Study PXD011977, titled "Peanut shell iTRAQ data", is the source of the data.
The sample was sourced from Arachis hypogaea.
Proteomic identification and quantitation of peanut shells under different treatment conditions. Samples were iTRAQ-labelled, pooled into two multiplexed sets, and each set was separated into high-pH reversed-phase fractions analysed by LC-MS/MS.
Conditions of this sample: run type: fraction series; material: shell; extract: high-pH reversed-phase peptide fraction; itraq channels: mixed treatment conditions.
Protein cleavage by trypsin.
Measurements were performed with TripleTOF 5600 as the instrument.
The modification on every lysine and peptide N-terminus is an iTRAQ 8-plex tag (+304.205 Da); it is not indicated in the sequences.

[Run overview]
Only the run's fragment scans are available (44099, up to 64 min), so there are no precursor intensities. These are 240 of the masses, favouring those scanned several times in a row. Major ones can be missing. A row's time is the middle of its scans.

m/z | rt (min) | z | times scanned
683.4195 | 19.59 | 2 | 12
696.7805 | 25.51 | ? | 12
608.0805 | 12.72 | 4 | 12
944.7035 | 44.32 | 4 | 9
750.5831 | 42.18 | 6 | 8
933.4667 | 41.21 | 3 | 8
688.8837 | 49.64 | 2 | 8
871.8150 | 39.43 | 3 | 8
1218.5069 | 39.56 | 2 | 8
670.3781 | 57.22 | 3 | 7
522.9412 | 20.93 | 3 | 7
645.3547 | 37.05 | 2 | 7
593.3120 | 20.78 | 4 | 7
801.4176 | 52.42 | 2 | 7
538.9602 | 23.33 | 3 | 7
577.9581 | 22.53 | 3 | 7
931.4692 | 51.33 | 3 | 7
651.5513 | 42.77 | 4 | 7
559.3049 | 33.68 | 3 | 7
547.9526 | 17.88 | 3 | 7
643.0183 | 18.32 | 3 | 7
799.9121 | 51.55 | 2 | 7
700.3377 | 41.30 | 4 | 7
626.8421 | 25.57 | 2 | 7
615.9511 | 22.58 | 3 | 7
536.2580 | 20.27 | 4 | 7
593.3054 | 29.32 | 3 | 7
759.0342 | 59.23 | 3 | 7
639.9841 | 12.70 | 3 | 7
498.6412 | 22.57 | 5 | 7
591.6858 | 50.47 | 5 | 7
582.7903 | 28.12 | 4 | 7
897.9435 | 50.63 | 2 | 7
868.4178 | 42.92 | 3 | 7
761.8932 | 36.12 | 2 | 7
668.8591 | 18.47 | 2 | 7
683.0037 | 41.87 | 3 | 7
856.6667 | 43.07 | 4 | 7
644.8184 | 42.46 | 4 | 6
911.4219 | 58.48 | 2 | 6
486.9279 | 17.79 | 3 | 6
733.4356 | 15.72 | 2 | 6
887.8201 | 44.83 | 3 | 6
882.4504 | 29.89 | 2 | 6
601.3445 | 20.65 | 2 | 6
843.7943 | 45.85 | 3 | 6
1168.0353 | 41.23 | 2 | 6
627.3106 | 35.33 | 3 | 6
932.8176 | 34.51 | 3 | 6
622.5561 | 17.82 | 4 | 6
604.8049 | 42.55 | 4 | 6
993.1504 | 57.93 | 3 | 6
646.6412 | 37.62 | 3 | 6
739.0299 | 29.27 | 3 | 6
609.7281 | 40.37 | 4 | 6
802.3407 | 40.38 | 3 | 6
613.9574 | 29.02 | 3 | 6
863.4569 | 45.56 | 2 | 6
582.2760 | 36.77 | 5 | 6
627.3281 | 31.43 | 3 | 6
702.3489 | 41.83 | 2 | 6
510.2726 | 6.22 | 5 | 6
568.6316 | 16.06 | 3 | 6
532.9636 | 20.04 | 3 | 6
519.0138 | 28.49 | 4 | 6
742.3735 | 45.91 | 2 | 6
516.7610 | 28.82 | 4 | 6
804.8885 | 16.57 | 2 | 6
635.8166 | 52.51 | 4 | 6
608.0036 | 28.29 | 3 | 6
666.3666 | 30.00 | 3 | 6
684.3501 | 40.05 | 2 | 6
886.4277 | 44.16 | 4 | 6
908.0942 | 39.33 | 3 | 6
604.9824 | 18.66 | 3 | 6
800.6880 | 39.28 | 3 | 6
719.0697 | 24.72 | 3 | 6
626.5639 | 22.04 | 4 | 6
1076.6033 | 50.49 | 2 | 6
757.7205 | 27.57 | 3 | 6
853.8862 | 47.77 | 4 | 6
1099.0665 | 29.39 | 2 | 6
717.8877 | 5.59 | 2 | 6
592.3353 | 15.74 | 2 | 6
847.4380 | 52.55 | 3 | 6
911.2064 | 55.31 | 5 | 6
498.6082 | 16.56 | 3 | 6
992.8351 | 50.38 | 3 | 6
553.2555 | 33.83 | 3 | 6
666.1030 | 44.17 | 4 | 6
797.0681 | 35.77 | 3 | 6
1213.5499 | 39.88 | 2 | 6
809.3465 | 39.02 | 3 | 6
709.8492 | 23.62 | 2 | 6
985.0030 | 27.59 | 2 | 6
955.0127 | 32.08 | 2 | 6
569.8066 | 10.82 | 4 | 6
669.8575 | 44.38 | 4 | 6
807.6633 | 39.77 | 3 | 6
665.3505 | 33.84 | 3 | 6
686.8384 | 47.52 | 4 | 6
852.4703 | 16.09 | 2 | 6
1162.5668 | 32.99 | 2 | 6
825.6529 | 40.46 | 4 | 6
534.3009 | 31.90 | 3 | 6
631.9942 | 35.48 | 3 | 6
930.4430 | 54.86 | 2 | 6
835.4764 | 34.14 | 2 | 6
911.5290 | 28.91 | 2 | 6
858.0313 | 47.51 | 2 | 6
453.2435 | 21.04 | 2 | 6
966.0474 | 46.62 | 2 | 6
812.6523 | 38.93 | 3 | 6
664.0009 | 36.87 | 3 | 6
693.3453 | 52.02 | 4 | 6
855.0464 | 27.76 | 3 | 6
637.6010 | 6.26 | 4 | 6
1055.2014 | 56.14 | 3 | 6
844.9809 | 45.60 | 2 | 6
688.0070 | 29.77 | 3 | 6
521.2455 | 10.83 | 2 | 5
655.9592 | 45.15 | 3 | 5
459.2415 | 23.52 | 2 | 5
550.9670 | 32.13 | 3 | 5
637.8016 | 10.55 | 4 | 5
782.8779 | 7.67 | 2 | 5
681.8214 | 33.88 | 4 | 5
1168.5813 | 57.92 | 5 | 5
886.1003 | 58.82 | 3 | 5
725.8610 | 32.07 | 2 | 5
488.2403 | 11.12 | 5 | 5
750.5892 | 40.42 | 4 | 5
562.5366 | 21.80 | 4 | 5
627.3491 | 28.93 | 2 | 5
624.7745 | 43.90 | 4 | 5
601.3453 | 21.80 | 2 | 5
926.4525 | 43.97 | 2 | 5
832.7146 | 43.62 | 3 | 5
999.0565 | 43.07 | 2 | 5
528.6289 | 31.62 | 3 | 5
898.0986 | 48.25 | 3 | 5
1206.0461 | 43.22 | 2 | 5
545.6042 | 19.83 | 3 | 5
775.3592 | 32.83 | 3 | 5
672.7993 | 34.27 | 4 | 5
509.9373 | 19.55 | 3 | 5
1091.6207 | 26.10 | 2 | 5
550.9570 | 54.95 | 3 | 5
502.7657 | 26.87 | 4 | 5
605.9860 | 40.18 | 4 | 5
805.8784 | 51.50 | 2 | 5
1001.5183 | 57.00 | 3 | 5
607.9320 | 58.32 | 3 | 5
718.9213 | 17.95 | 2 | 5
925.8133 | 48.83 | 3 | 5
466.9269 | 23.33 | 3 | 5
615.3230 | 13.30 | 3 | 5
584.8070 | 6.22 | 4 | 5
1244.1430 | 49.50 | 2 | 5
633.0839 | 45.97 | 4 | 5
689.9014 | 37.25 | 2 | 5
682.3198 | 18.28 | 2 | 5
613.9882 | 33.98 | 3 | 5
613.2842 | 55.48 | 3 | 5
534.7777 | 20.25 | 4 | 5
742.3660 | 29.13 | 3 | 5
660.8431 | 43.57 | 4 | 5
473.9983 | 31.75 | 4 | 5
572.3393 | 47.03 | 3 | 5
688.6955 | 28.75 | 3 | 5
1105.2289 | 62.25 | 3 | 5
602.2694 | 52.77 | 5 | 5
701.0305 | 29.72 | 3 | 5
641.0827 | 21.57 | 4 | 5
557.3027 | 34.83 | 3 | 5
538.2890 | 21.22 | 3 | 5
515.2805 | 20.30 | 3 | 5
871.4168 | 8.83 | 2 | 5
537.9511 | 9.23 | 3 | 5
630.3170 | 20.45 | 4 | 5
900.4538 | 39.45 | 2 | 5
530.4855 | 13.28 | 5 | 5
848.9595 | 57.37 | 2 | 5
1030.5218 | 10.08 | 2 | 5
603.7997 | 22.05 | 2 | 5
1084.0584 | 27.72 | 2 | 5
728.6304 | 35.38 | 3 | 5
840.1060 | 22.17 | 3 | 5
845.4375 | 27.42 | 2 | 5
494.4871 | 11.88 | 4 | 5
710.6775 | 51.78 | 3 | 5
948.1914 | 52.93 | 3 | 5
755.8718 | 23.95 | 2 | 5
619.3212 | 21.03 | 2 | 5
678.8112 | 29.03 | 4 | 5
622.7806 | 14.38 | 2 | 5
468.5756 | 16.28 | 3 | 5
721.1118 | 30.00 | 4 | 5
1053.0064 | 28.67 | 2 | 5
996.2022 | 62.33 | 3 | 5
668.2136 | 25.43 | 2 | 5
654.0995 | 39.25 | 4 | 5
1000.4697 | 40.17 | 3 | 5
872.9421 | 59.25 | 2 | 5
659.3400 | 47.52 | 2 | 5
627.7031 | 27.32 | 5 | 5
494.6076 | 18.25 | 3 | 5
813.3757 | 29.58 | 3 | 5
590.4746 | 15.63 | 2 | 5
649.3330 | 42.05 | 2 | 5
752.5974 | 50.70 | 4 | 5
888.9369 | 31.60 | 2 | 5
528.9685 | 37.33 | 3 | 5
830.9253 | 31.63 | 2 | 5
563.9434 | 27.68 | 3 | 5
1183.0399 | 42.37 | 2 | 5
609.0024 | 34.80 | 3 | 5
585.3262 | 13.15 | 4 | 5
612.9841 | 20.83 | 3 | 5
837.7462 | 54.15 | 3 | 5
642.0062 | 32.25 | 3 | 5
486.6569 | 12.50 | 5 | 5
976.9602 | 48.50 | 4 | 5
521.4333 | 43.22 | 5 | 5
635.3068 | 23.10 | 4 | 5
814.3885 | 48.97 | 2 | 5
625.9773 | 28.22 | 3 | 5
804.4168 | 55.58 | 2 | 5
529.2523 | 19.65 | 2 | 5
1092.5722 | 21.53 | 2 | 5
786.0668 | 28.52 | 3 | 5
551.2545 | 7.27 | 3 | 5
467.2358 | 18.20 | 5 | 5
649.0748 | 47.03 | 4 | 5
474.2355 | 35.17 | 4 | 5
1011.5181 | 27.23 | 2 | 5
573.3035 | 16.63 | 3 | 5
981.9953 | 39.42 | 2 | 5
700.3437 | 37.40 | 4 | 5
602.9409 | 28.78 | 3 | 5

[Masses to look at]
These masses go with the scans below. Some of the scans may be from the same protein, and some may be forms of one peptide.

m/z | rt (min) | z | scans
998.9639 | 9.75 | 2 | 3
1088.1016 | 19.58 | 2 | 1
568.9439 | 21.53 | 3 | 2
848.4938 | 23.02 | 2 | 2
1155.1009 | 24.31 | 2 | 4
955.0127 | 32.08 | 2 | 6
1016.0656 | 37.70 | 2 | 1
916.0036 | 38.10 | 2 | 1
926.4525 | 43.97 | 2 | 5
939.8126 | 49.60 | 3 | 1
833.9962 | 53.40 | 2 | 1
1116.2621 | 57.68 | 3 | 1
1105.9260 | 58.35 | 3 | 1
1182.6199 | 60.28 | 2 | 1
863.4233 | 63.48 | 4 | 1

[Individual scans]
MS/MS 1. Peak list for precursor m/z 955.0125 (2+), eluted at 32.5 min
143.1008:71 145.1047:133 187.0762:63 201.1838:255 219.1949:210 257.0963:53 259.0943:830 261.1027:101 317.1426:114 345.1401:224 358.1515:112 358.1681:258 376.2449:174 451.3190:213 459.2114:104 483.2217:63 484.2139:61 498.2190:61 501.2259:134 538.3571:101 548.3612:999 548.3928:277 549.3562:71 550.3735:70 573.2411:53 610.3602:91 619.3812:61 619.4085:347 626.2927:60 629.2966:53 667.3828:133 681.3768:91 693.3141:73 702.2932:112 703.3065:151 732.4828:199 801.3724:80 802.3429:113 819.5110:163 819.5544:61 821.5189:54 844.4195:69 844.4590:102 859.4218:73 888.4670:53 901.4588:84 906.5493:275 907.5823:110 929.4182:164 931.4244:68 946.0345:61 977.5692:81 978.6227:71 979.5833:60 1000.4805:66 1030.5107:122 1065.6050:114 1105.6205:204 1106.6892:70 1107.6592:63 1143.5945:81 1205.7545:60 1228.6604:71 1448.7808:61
Likeliest peptide: AFSAYGEIVESK (high)
Identified fragments:
376.2449,b1
451.3190,y1
538.3571,y2
610.3602,b3
667.3828,y3
681.3768,b4
844.4590,b5
901.4588,b6
946.0345,prec-H2O 2+
1030.5107,b7
1065.6050,y7
1143.5945,b8
1228.6604,y8

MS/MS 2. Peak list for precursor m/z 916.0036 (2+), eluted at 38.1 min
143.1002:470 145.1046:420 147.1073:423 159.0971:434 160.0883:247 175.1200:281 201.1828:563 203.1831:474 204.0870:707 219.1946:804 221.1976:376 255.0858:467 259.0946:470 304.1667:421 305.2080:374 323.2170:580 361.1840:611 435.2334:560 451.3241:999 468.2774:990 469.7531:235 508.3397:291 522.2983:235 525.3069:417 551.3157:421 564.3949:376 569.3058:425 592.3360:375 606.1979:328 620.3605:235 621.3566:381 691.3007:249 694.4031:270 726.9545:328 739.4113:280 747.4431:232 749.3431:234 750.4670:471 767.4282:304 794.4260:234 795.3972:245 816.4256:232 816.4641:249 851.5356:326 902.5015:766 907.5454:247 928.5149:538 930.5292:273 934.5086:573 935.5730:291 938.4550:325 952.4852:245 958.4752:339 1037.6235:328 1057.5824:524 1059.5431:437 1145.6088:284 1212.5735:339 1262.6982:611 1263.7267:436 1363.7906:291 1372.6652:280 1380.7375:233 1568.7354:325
Likeliest peptide: YTPQWTWLK (very high)
Identified fragments:
451.3241,y1
468.2774,b1
551.3157,b2-H2O
564.3949,y2
750.4670,y3
794.4260,b4
851.5356,y4
1037.6235,y5
1262.6982,y7
1363.7906,y8
1380.7375,b8

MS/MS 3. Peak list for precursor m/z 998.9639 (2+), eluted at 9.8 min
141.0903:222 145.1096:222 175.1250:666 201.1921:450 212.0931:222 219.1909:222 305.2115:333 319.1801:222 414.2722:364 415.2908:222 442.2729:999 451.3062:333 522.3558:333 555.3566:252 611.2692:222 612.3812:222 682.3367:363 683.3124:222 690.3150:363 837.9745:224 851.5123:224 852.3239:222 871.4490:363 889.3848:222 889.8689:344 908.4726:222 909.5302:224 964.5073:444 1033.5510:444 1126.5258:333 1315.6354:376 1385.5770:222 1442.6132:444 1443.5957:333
Likeliest peptide: HLGGSDDTVEAYESGR (high)
Identified fragments:
305.2115,tag ion
414.2722,a1
442.2729,b1
555.3566,b2
611.2692,y5
612.3812,b3
871.4490,b6
1315.6354,b10
1385.5770,y13
1442.6132,y14

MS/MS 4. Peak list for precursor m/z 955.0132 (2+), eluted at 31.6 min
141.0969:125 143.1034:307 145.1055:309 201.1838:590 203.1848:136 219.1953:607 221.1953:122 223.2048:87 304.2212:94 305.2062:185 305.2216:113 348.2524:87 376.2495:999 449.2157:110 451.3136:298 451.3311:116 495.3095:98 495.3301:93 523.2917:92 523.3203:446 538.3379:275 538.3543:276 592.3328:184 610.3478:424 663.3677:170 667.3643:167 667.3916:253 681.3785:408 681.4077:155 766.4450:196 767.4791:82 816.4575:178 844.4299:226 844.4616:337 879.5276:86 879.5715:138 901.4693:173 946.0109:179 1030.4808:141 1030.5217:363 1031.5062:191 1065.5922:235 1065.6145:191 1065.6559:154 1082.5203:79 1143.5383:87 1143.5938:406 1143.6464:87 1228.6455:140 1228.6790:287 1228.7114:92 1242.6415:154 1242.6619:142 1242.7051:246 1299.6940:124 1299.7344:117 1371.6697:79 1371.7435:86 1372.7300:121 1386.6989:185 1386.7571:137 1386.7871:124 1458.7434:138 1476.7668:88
Same precursor as scan 1. The peaks in common include that scan's b6, b7, b8, y1, y2, y3, y7 and y8.
Likeliest peptide: AFSAYGEIVESK (very high)
Identified fragments:
348.2524,a1
376.2495,b1
451.3136,y1
495.3301,a2
523.3203,b2
538.3543,y2
592.3328,b3-H2O
610.3478,b3
663.3677,b4-H2O
667.3916,y3
681.3785,b4
816.4575,a5
844.4616,b5
901.4693,b6
946.0109,prec-H2O 2+
1030.5217,b7
1065.6145,y7
1143.5938,b8
1228.6790,y8
1242.6619,b9
1299.6940,y9
1386.7571,y10
1458.7434,b11

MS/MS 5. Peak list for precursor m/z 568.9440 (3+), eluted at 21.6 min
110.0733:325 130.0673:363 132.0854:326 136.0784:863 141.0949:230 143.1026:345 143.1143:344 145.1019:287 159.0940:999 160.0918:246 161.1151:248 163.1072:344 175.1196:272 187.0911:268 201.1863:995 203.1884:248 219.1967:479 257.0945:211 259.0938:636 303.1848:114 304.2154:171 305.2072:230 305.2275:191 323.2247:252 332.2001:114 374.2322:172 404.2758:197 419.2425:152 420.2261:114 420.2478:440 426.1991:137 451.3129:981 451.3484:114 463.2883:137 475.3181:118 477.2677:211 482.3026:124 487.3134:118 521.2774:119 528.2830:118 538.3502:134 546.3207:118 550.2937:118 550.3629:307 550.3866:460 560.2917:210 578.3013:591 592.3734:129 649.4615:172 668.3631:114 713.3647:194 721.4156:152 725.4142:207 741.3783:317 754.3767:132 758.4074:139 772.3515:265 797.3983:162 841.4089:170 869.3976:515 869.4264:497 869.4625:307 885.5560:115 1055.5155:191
Likeliest peptide: none found

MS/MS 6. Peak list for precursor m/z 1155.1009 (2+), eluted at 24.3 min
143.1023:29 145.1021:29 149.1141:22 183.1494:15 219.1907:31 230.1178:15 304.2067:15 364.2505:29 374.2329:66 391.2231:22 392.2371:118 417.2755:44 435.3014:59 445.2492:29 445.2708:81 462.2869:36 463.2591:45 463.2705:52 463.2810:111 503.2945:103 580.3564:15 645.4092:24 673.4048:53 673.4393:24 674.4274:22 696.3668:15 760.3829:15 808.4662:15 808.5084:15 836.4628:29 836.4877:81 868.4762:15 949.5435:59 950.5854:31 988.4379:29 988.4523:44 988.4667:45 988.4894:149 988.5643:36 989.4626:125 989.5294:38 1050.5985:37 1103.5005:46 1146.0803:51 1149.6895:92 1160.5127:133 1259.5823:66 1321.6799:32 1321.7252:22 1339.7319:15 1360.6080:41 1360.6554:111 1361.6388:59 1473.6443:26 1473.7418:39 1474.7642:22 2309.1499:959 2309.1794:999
Likeliest peptide: SAPIYITVGDGGNQEGLASR (very high)
Identified fragments:
364.2505,a1
392.2371,b1
445.2708,b2-H2O
463.2810,b2
503.2945,y5
760.3829,y7
836.4877,b5
988.4894,y10
1050.5985,b7
1103.5005,y11
1146.0803,prec-H2O 2+
1149.6895,b8
1160.5127,y12
1259.5823,y13
1321.7252,b10
1360.6554,y14
1473.7418,y15

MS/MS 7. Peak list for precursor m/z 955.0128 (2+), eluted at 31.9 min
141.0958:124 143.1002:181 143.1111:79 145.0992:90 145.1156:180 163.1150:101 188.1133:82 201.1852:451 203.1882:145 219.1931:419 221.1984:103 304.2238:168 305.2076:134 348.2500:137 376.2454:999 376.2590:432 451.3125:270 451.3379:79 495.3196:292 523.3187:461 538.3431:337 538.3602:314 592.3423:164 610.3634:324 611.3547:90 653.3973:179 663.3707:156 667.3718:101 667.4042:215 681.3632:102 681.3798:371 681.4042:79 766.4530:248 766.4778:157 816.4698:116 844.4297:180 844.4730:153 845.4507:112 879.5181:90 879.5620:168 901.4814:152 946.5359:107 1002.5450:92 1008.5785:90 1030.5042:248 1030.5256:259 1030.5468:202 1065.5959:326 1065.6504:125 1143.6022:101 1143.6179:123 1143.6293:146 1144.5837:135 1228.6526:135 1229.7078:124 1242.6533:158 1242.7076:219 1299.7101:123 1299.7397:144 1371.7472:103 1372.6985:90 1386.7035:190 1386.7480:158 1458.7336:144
Same precursor as scan 1. The peaks in common include that scan's b1, b4, b7, b8, y1, y7 and y8.
Likeliest peptide: AFSAYGEIVESK (very high)
Identified fragments:
305.2076,tag ion
348.2500,a1
376.2454,b1
451.3125,y1
495.3196,a2
523.3187,b2
538.3431,y2
592.3423,b3-H2O
663.3707,b4-H2O
681.3798,b4
766.4530,y4
844.4297,b5
901.4814,b6
1008.5785,y6
1030.5042,b7
1065.5959,y7
1143.6022,b8
1228.6526,y8
1242.6533,b9
1299.7101,y9
1386.7480,y10
1458.7336,b11

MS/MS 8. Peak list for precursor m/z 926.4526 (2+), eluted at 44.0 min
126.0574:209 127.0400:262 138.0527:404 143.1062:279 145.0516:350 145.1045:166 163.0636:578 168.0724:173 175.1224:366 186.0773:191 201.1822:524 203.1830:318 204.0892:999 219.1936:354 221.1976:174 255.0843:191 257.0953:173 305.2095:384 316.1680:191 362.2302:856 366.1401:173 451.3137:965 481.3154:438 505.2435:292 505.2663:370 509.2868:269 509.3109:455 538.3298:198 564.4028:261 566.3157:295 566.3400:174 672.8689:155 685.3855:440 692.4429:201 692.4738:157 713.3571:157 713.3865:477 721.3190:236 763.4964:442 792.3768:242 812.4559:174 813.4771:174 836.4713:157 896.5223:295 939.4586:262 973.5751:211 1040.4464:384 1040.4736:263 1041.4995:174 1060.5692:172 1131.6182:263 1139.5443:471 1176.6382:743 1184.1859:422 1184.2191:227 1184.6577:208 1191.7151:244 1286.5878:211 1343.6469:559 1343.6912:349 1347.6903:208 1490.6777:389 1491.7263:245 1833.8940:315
Likeliest peptide: GFGFVTFASEQAMR (very high)
Identified fragments:
175.1224,y1
305.2095,tag ion
362.2302,b1
481.3154,a2
505.2435,y4
509.3109,b2
538.3298,a3
566.3157,b3
713.3865,b4
721.3190,y6
792.3768,y7
812.4559,b5
1040.4736,y9
1060.5692,b7
1131.6182,b8
1139.5443,y10
1286.5878,y11
1343.6469,y12
1347.6903,b10
1490.6777,y13

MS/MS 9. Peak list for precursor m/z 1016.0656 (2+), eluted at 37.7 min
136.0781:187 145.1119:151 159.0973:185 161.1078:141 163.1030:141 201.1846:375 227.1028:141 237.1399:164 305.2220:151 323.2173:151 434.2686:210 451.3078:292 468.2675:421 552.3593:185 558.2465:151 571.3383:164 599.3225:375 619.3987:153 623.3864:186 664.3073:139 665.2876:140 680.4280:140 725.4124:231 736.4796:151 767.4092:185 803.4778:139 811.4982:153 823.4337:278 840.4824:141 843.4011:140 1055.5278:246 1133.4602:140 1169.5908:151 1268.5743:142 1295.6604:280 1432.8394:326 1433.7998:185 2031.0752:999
Likeliest peptide: YMPQNPFIIATK (high)
Identified fragments:
136.0781,imm(Y)
451.3078,y1
468.2675,b1
552.3593,y2
599.3225,b2
623.3864,y3
736.4796,y4
1295.6604,b8
1432.8394,y10

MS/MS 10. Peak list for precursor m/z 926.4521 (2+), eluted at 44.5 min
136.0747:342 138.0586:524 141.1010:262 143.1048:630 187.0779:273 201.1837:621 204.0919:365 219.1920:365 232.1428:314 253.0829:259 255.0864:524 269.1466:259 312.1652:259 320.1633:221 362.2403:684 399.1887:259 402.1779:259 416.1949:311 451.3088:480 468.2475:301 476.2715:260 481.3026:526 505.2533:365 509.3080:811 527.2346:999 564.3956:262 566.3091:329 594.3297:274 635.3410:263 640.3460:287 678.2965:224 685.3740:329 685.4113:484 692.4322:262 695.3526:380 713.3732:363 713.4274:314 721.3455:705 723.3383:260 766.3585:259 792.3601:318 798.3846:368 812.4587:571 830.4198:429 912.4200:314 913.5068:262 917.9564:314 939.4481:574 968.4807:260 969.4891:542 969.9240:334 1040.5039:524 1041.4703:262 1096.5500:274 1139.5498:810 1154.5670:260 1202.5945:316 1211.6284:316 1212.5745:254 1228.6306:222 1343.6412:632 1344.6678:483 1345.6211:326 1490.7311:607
The same precursor as scan 8. Shared peaks include scan 8's b1, b2, b5, y4, y7, y10 and y12.
Likeliest peptide: GFGFVTFASEQAMR (very high)
Identified fragments:
362.2403,b1
481.3026,a2
505.2533,y4
509.3080,b2
792.3601,y7
812.4587,b5
913.5068,b6
917.9564,prec-NH3 2+
939.4481,y8
1139.5498,y10
1343.6412,y12
1490.7311,y13

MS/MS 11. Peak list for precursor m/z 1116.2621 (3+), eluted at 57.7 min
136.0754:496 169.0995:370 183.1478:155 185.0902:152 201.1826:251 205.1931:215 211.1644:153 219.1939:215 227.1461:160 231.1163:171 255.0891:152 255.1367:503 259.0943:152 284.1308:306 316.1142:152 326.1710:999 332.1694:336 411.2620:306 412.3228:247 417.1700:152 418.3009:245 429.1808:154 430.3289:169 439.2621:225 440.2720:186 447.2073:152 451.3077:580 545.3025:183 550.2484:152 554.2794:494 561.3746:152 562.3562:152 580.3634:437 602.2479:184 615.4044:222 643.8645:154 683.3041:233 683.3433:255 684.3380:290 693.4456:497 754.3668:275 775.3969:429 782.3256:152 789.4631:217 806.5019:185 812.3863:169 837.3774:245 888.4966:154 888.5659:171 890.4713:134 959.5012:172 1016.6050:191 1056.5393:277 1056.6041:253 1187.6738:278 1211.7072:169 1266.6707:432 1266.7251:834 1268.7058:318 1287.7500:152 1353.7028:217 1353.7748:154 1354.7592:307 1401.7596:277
Likeliest peptide: LGSGIGVQGNVDPAYLFSPLPALTEEIQR selected as M+1 (moderate)
Identified fragments:
136.0754,imm(Y)
418.3009,b1
545.3025,y4
562.3562,b3
775.3969,y6
789.4631,b6
959.5012,y8
1016.6050,b8
1056.6041,b9-NH3
1187.6738,b10
1266.7251,y11
1268.7058,b11-H2O
1401.7596,b12

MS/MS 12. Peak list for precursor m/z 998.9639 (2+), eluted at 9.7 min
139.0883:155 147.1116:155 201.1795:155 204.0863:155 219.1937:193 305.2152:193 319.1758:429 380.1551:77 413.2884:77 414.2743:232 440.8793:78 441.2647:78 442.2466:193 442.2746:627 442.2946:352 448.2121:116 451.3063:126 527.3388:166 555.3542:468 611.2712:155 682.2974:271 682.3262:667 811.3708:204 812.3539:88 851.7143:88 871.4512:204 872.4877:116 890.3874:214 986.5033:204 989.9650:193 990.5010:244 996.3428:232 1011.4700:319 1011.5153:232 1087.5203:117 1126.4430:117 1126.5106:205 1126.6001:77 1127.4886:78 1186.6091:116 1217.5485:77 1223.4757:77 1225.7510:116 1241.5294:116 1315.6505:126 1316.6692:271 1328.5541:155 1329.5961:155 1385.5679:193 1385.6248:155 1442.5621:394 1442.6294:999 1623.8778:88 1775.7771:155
Same precursor as scan 3 and at about the same time. Recurring here: that scan's b1, b2, b6, b10, y5, y13 and y14.
Likeliest peptide: HLGGSDDTVEAYESGR (very high)
Identified fragments:
305.2152,tag ion
319.1758,y3
414.2743,a1
442.2746,b1
448.2121,y4
555.3542,b2
611.2712,y5
682.3262,y6
811.3708,y7
871.4512,b6
986.5033,b7
989.9650,prec-H2O 2+
1011.4700,y9
1087.5203,b8
1126.5106,y10
1186.6091,b9
1241.5294,y11
1315.6505,b10
1328.5541,y12
1385.5679,y13
1442.6294,y14

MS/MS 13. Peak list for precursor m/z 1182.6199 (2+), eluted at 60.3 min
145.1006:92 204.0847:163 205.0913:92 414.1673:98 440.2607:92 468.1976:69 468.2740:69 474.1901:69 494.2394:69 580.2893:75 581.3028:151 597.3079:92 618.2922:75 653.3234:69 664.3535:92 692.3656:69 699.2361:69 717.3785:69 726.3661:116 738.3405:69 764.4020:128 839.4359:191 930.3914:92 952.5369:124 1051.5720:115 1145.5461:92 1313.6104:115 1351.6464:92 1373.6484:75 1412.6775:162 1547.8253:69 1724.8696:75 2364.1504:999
Likeliest peptide: YEELLVAGGAMYVEVFNR (high)
Identified fragments:
468.2740,b1
597.3079,b2
664.3535,y5
726.3661,b3
839.4359,b4
952.5369,b5
1051.5720,b6
1313.6104,y12
1412.6775,y13

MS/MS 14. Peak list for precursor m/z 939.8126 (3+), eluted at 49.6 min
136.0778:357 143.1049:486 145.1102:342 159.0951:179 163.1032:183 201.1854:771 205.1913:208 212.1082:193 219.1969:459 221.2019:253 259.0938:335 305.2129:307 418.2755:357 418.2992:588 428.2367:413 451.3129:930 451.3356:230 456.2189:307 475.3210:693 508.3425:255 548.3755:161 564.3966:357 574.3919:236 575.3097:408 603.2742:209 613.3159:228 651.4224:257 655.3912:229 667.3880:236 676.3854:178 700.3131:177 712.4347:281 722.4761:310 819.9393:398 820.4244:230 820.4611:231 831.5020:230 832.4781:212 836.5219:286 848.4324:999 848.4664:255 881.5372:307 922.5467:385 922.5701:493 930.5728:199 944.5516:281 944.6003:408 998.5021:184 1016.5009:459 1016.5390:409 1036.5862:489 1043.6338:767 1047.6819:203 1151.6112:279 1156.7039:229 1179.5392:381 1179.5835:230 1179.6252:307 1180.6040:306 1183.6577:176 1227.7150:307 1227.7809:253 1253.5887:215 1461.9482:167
Likeliest peptide: GLGGSGDPAYPGGPFFNPLGFGK (high)
Identified fragments:
136.0778,imm(Y)
451.3129,y1
456.2189,int(PGGPF)
475.3210,b2
508.3425,y2
655.3912,y3
676.3854,b5
712.4347,y4
819.9393,y13 2+
848.4324,b7
922.5701,y6
998.5021,b9-H2O
1016.5390,b9
1036.5862,y7
1179.5835,b10
1183.6577,y8

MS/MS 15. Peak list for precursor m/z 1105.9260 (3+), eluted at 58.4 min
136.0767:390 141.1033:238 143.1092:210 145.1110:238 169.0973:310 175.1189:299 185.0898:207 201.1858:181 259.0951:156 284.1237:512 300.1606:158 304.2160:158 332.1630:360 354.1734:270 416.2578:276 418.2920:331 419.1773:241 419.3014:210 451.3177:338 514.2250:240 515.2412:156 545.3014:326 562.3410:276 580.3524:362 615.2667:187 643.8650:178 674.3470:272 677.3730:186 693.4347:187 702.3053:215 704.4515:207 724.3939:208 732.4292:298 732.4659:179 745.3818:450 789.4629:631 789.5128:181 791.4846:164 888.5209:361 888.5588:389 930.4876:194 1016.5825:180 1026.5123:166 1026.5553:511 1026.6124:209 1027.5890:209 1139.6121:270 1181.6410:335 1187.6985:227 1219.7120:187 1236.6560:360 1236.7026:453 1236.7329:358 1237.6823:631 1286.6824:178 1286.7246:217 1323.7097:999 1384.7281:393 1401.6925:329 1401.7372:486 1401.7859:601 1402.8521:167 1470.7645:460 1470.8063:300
Likeliest peptide: LGSGIGVQGNVDPAYLFSPLPALAEEIQR (very high)
Identified fragments:
136.0767,imm(Y)
175.1189,y1
284.1237,int(DPA)
416.2578,y3
418.2920,b1
545.3014,y4
562.3410,b3
674.3470,y5
732.4659,b5
745.3818,y6
789.4629,b6
888.5588,b7
1026.5553,y9
1236.7026,y11
1286.7246,b11
1323.7097,y12
1384.7281,b12-NH3
1401.7859,b12
1470.8063,y13

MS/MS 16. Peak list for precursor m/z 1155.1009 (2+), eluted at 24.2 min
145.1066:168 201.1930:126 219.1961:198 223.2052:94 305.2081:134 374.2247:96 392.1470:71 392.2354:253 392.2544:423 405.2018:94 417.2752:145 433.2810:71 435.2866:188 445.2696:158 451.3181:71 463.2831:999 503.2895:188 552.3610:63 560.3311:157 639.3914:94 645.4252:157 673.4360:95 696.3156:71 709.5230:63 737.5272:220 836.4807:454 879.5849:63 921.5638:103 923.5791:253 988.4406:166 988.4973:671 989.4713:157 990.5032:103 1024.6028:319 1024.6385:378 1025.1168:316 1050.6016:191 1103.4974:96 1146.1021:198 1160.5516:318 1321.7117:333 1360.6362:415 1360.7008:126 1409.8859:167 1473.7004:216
The same precursor as scan 6 and at about the same time. Recurring here: scan 6's b2, b5, b7, b10, y5, y10, y11 and y14.
Likeliest peptide: SAPIYITVGDGGNQEGLASR (high)
Identified fragments:
305.2081,tag ion
392.2354,b1
435.2866,a2
445.2696,b2-H2O
463.2831,b2
503.2895,y5
560.3311,b3
836.4807,b5
988.4973,y10
1050.6016,b7
1103.4974,y11
1146.1021,prec-H2O 2+
1160.5516,y12
1321.7117,b10
1360.6362,y14
1473.7004,y15

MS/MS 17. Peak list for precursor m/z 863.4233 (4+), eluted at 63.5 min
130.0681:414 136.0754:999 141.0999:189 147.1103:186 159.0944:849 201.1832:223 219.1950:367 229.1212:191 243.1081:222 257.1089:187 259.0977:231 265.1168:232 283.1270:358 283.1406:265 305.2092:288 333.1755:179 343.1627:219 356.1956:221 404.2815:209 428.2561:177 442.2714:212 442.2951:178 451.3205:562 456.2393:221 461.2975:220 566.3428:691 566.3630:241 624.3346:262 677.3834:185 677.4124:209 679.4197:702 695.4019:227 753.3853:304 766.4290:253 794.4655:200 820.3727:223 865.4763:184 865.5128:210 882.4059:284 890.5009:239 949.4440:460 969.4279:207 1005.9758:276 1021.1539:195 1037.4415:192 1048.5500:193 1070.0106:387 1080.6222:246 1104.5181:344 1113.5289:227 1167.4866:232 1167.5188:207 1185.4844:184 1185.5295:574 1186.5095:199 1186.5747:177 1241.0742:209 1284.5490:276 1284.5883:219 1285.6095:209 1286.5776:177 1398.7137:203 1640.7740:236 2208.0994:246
Likeliest peptide: SMTEESSEVLNQLLDNIYTNWLDK (high)
Identified fragments:
136.0754,imm(Y)
159.0944,imm(W)
343.1627,int(LDN)
356.1956,int(LNQ)
451.3205,y1
566.3428,y2
624.3346,b3
679.4197,y3
753.3853,b4
865.5128,y4
882.4059,b5
1167.5188,b8-H2O
1185.5295,b8
1284.5883,b9
2208.0994,b17

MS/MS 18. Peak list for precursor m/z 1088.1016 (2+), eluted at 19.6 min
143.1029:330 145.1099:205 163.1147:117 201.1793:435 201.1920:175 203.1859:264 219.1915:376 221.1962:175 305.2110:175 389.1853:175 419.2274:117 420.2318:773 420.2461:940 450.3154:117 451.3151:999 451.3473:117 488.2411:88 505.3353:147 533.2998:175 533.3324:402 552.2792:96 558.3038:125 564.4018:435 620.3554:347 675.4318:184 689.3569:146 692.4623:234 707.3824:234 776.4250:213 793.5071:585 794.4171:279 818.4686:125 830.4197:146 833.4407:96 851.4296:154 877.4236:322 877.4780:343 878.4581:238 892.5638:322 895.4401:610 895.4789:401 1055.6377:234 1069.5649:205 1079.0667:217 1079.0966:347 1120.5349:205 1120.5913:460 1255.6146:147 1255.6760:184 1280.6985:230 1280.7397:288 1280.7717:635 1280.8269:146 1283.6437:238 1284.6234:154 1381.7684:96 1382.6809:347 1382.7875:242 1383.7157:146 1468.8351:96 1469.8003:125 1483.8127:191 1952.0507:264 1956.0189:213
Likeliest peptide: DISSSTPQYVTQIK (very high)
Identified fragments:
305.2110,tag ion
420.2461,b1
451.3151,y1
505.3353,a2
533.3324,b2
564.4018,y2
620.3554,b3
675.4318,y3-NH3
692.4623,y3
707.3824,b4
793.5071,y4
794.4171,b5
892.5638,y5
895.4789,b6
1055.6377,y6
1079.0966,prec-H2O 2+
1120.5913,b8
1280.7397,y8
1283.6437,b9
1468.8351,y10

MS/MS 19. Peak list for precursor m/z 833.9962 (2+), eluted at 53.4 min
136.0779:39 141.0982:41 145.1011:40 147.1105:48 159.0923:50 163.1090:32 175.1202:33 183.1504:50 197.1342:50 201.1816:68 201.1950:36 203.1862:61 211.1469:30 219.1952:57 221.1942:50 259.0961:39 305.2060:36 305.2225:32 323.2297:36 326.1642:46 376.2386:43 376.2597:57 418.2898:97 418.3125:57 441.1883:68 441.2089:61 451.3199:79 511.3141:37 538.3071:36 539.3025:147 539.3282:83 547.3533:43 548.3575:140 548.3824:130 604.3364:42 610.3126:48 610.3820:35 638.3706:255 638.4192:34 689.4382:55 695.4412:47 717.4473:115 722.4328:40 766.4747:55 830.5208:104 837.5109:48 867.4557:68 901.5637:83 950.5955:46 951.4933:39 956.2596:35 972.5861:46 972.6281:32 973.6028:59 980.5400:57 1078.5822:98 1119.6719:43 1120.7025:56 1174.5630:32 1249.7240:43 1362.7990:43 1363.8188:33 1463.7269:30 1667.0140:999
Likeliest peptide: IEGLLAAFPK (very high)
Identified fragments:
418.2898,b1
451.3199,y1
695.4412,y3
717.4473,b4
766.4747,y4
830.5208,b5
837.5109,y5
901.5637,b6
950.5955,y6
972.5861,b7
1119.6719,b8
1120.7025,y8
1249.7240,y9

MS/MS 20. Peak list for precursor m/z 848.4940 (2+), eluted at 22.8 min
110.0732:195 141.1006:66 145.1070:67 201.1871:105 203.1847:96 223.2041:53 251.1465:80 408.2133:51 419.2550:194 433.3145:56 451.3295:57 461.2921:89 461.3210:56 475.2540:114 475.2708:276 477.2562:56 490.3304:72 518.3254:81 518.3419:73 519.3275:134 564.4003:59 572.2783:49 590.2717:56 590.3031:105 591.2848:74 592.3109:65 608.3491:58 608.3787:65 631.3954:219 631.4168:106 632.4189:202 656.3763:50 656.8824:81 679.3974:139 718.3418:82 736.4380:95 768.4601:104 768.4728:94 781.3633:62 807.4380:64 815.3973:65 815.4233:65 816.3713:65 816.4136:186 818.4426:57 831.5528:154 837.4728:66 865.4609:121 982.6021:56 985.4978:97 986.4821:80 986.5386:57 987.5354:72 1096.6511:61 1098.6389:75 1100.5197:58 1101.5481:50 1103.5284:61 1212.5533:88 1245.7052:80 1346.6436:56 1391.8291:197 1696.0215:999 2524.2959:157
Likeliest peptide: GVFAGEPAVIK (high)
Identified fragments:
433.3145,a2
461.2921,b2
564.4003,y2
608.3787,b3
679.3974,b4
736.4380,b5
831.5528,y5
837.4728,a6
865.4609,b6
1245.7052,b10
1696.0215,prec

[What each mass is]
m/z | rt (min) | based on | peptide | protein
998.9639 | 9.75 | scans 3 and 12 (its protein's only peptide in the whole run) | HLGGSDDTVEAYESGR | Glutaredoxin domain-containing protein (A0A445DXB7) (rests on one peptide)
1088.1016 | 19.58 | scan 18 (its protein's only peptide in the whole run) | DISSSTPQYVTQIK | Basic 7S globulin (A0A444XQ96) (rests on one peptide)
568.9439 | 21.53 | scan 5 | unknown | -
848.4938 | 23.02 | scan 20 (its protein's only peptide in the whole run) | GVFAGEPAVIK | Translocon-associated protein subunit beta (A0A445CTT8) (rests on one peptide)
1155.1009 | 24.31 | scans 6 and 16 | SAPIYITVGDGGNQEGLASR | Purple acid phosphatase (A0A445EMV2)
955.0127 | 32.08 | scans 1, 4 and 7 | AFSAYGEIVESK | RRM domain-containing protein (A0A445A903)
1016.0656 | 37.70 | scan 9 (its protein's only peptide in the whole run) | YMPQNPFIIATK | Histone-binding protein RBBP4-like N-terminal domain-containing protein (A0A445DM15) (rests on one peptide)
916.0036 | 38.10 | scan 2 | YTPQWTWLK | Purple acid phosphatase (A0A445EMV2)
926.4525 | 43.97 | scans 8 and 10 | GFGFVTFASEQAMR | RRM domain-containing protein (A0A445A903)
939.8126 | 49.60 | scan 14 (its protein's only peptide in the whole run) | GLGGSGDPAYPGGPFFNPLGFGK | Chlorophyll a-b binding protein, chloroplastic (A0A445C2K4) (rests on one peptide)
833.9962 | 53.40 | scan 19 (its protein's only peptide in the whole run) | IEGLLAAFPK | Coatomer subunit delta (A0A445BEC7) (rests on one peptide)
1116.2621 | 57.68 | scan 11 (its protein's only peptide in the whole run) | LGSGIGVQGNVDPAYLFSPLPALTEEIQR selected as M+1 (uncertain) | Uroporphyrinogen decarboxylase (A0A445CI62), if the peptide is right (rests on one peptide)
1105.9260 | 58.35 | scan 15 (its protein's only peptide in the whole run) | LGSGIGVQGNVDPAYLFSPLPALAEEIQR | a variant or close relative of Uroporphyrinogen decarboxylase (A0A445CI62) (rests on one peptide)
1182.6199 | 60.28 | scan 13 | YEELLVAGGAMYVEVFNR | 30S ribosomal protein S6 alpha (A0A445DV31)
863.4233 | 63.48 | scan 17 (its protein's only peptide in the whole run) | SMTEESSEVLNQLLDNIYTNWLDK | Peptidase S49 domain-containing protein (A0A445EJV1) (rests on one peptide)

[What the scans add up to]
- Scans 1, 4, 7, 8 and 10: 2 peptides of RRM domain-containing protein (Ahy_B03g068103, A0A445A903). These scans cover residues 27-38 and 50-63 of its 174 residues.
- Scans 2, 6 and 16: 2 peptides of Purple acid phosphatase (Ahy_A01g001269, A0A445EMV2). These scans cover residues 308-316 and 401-420 of its 499 residues.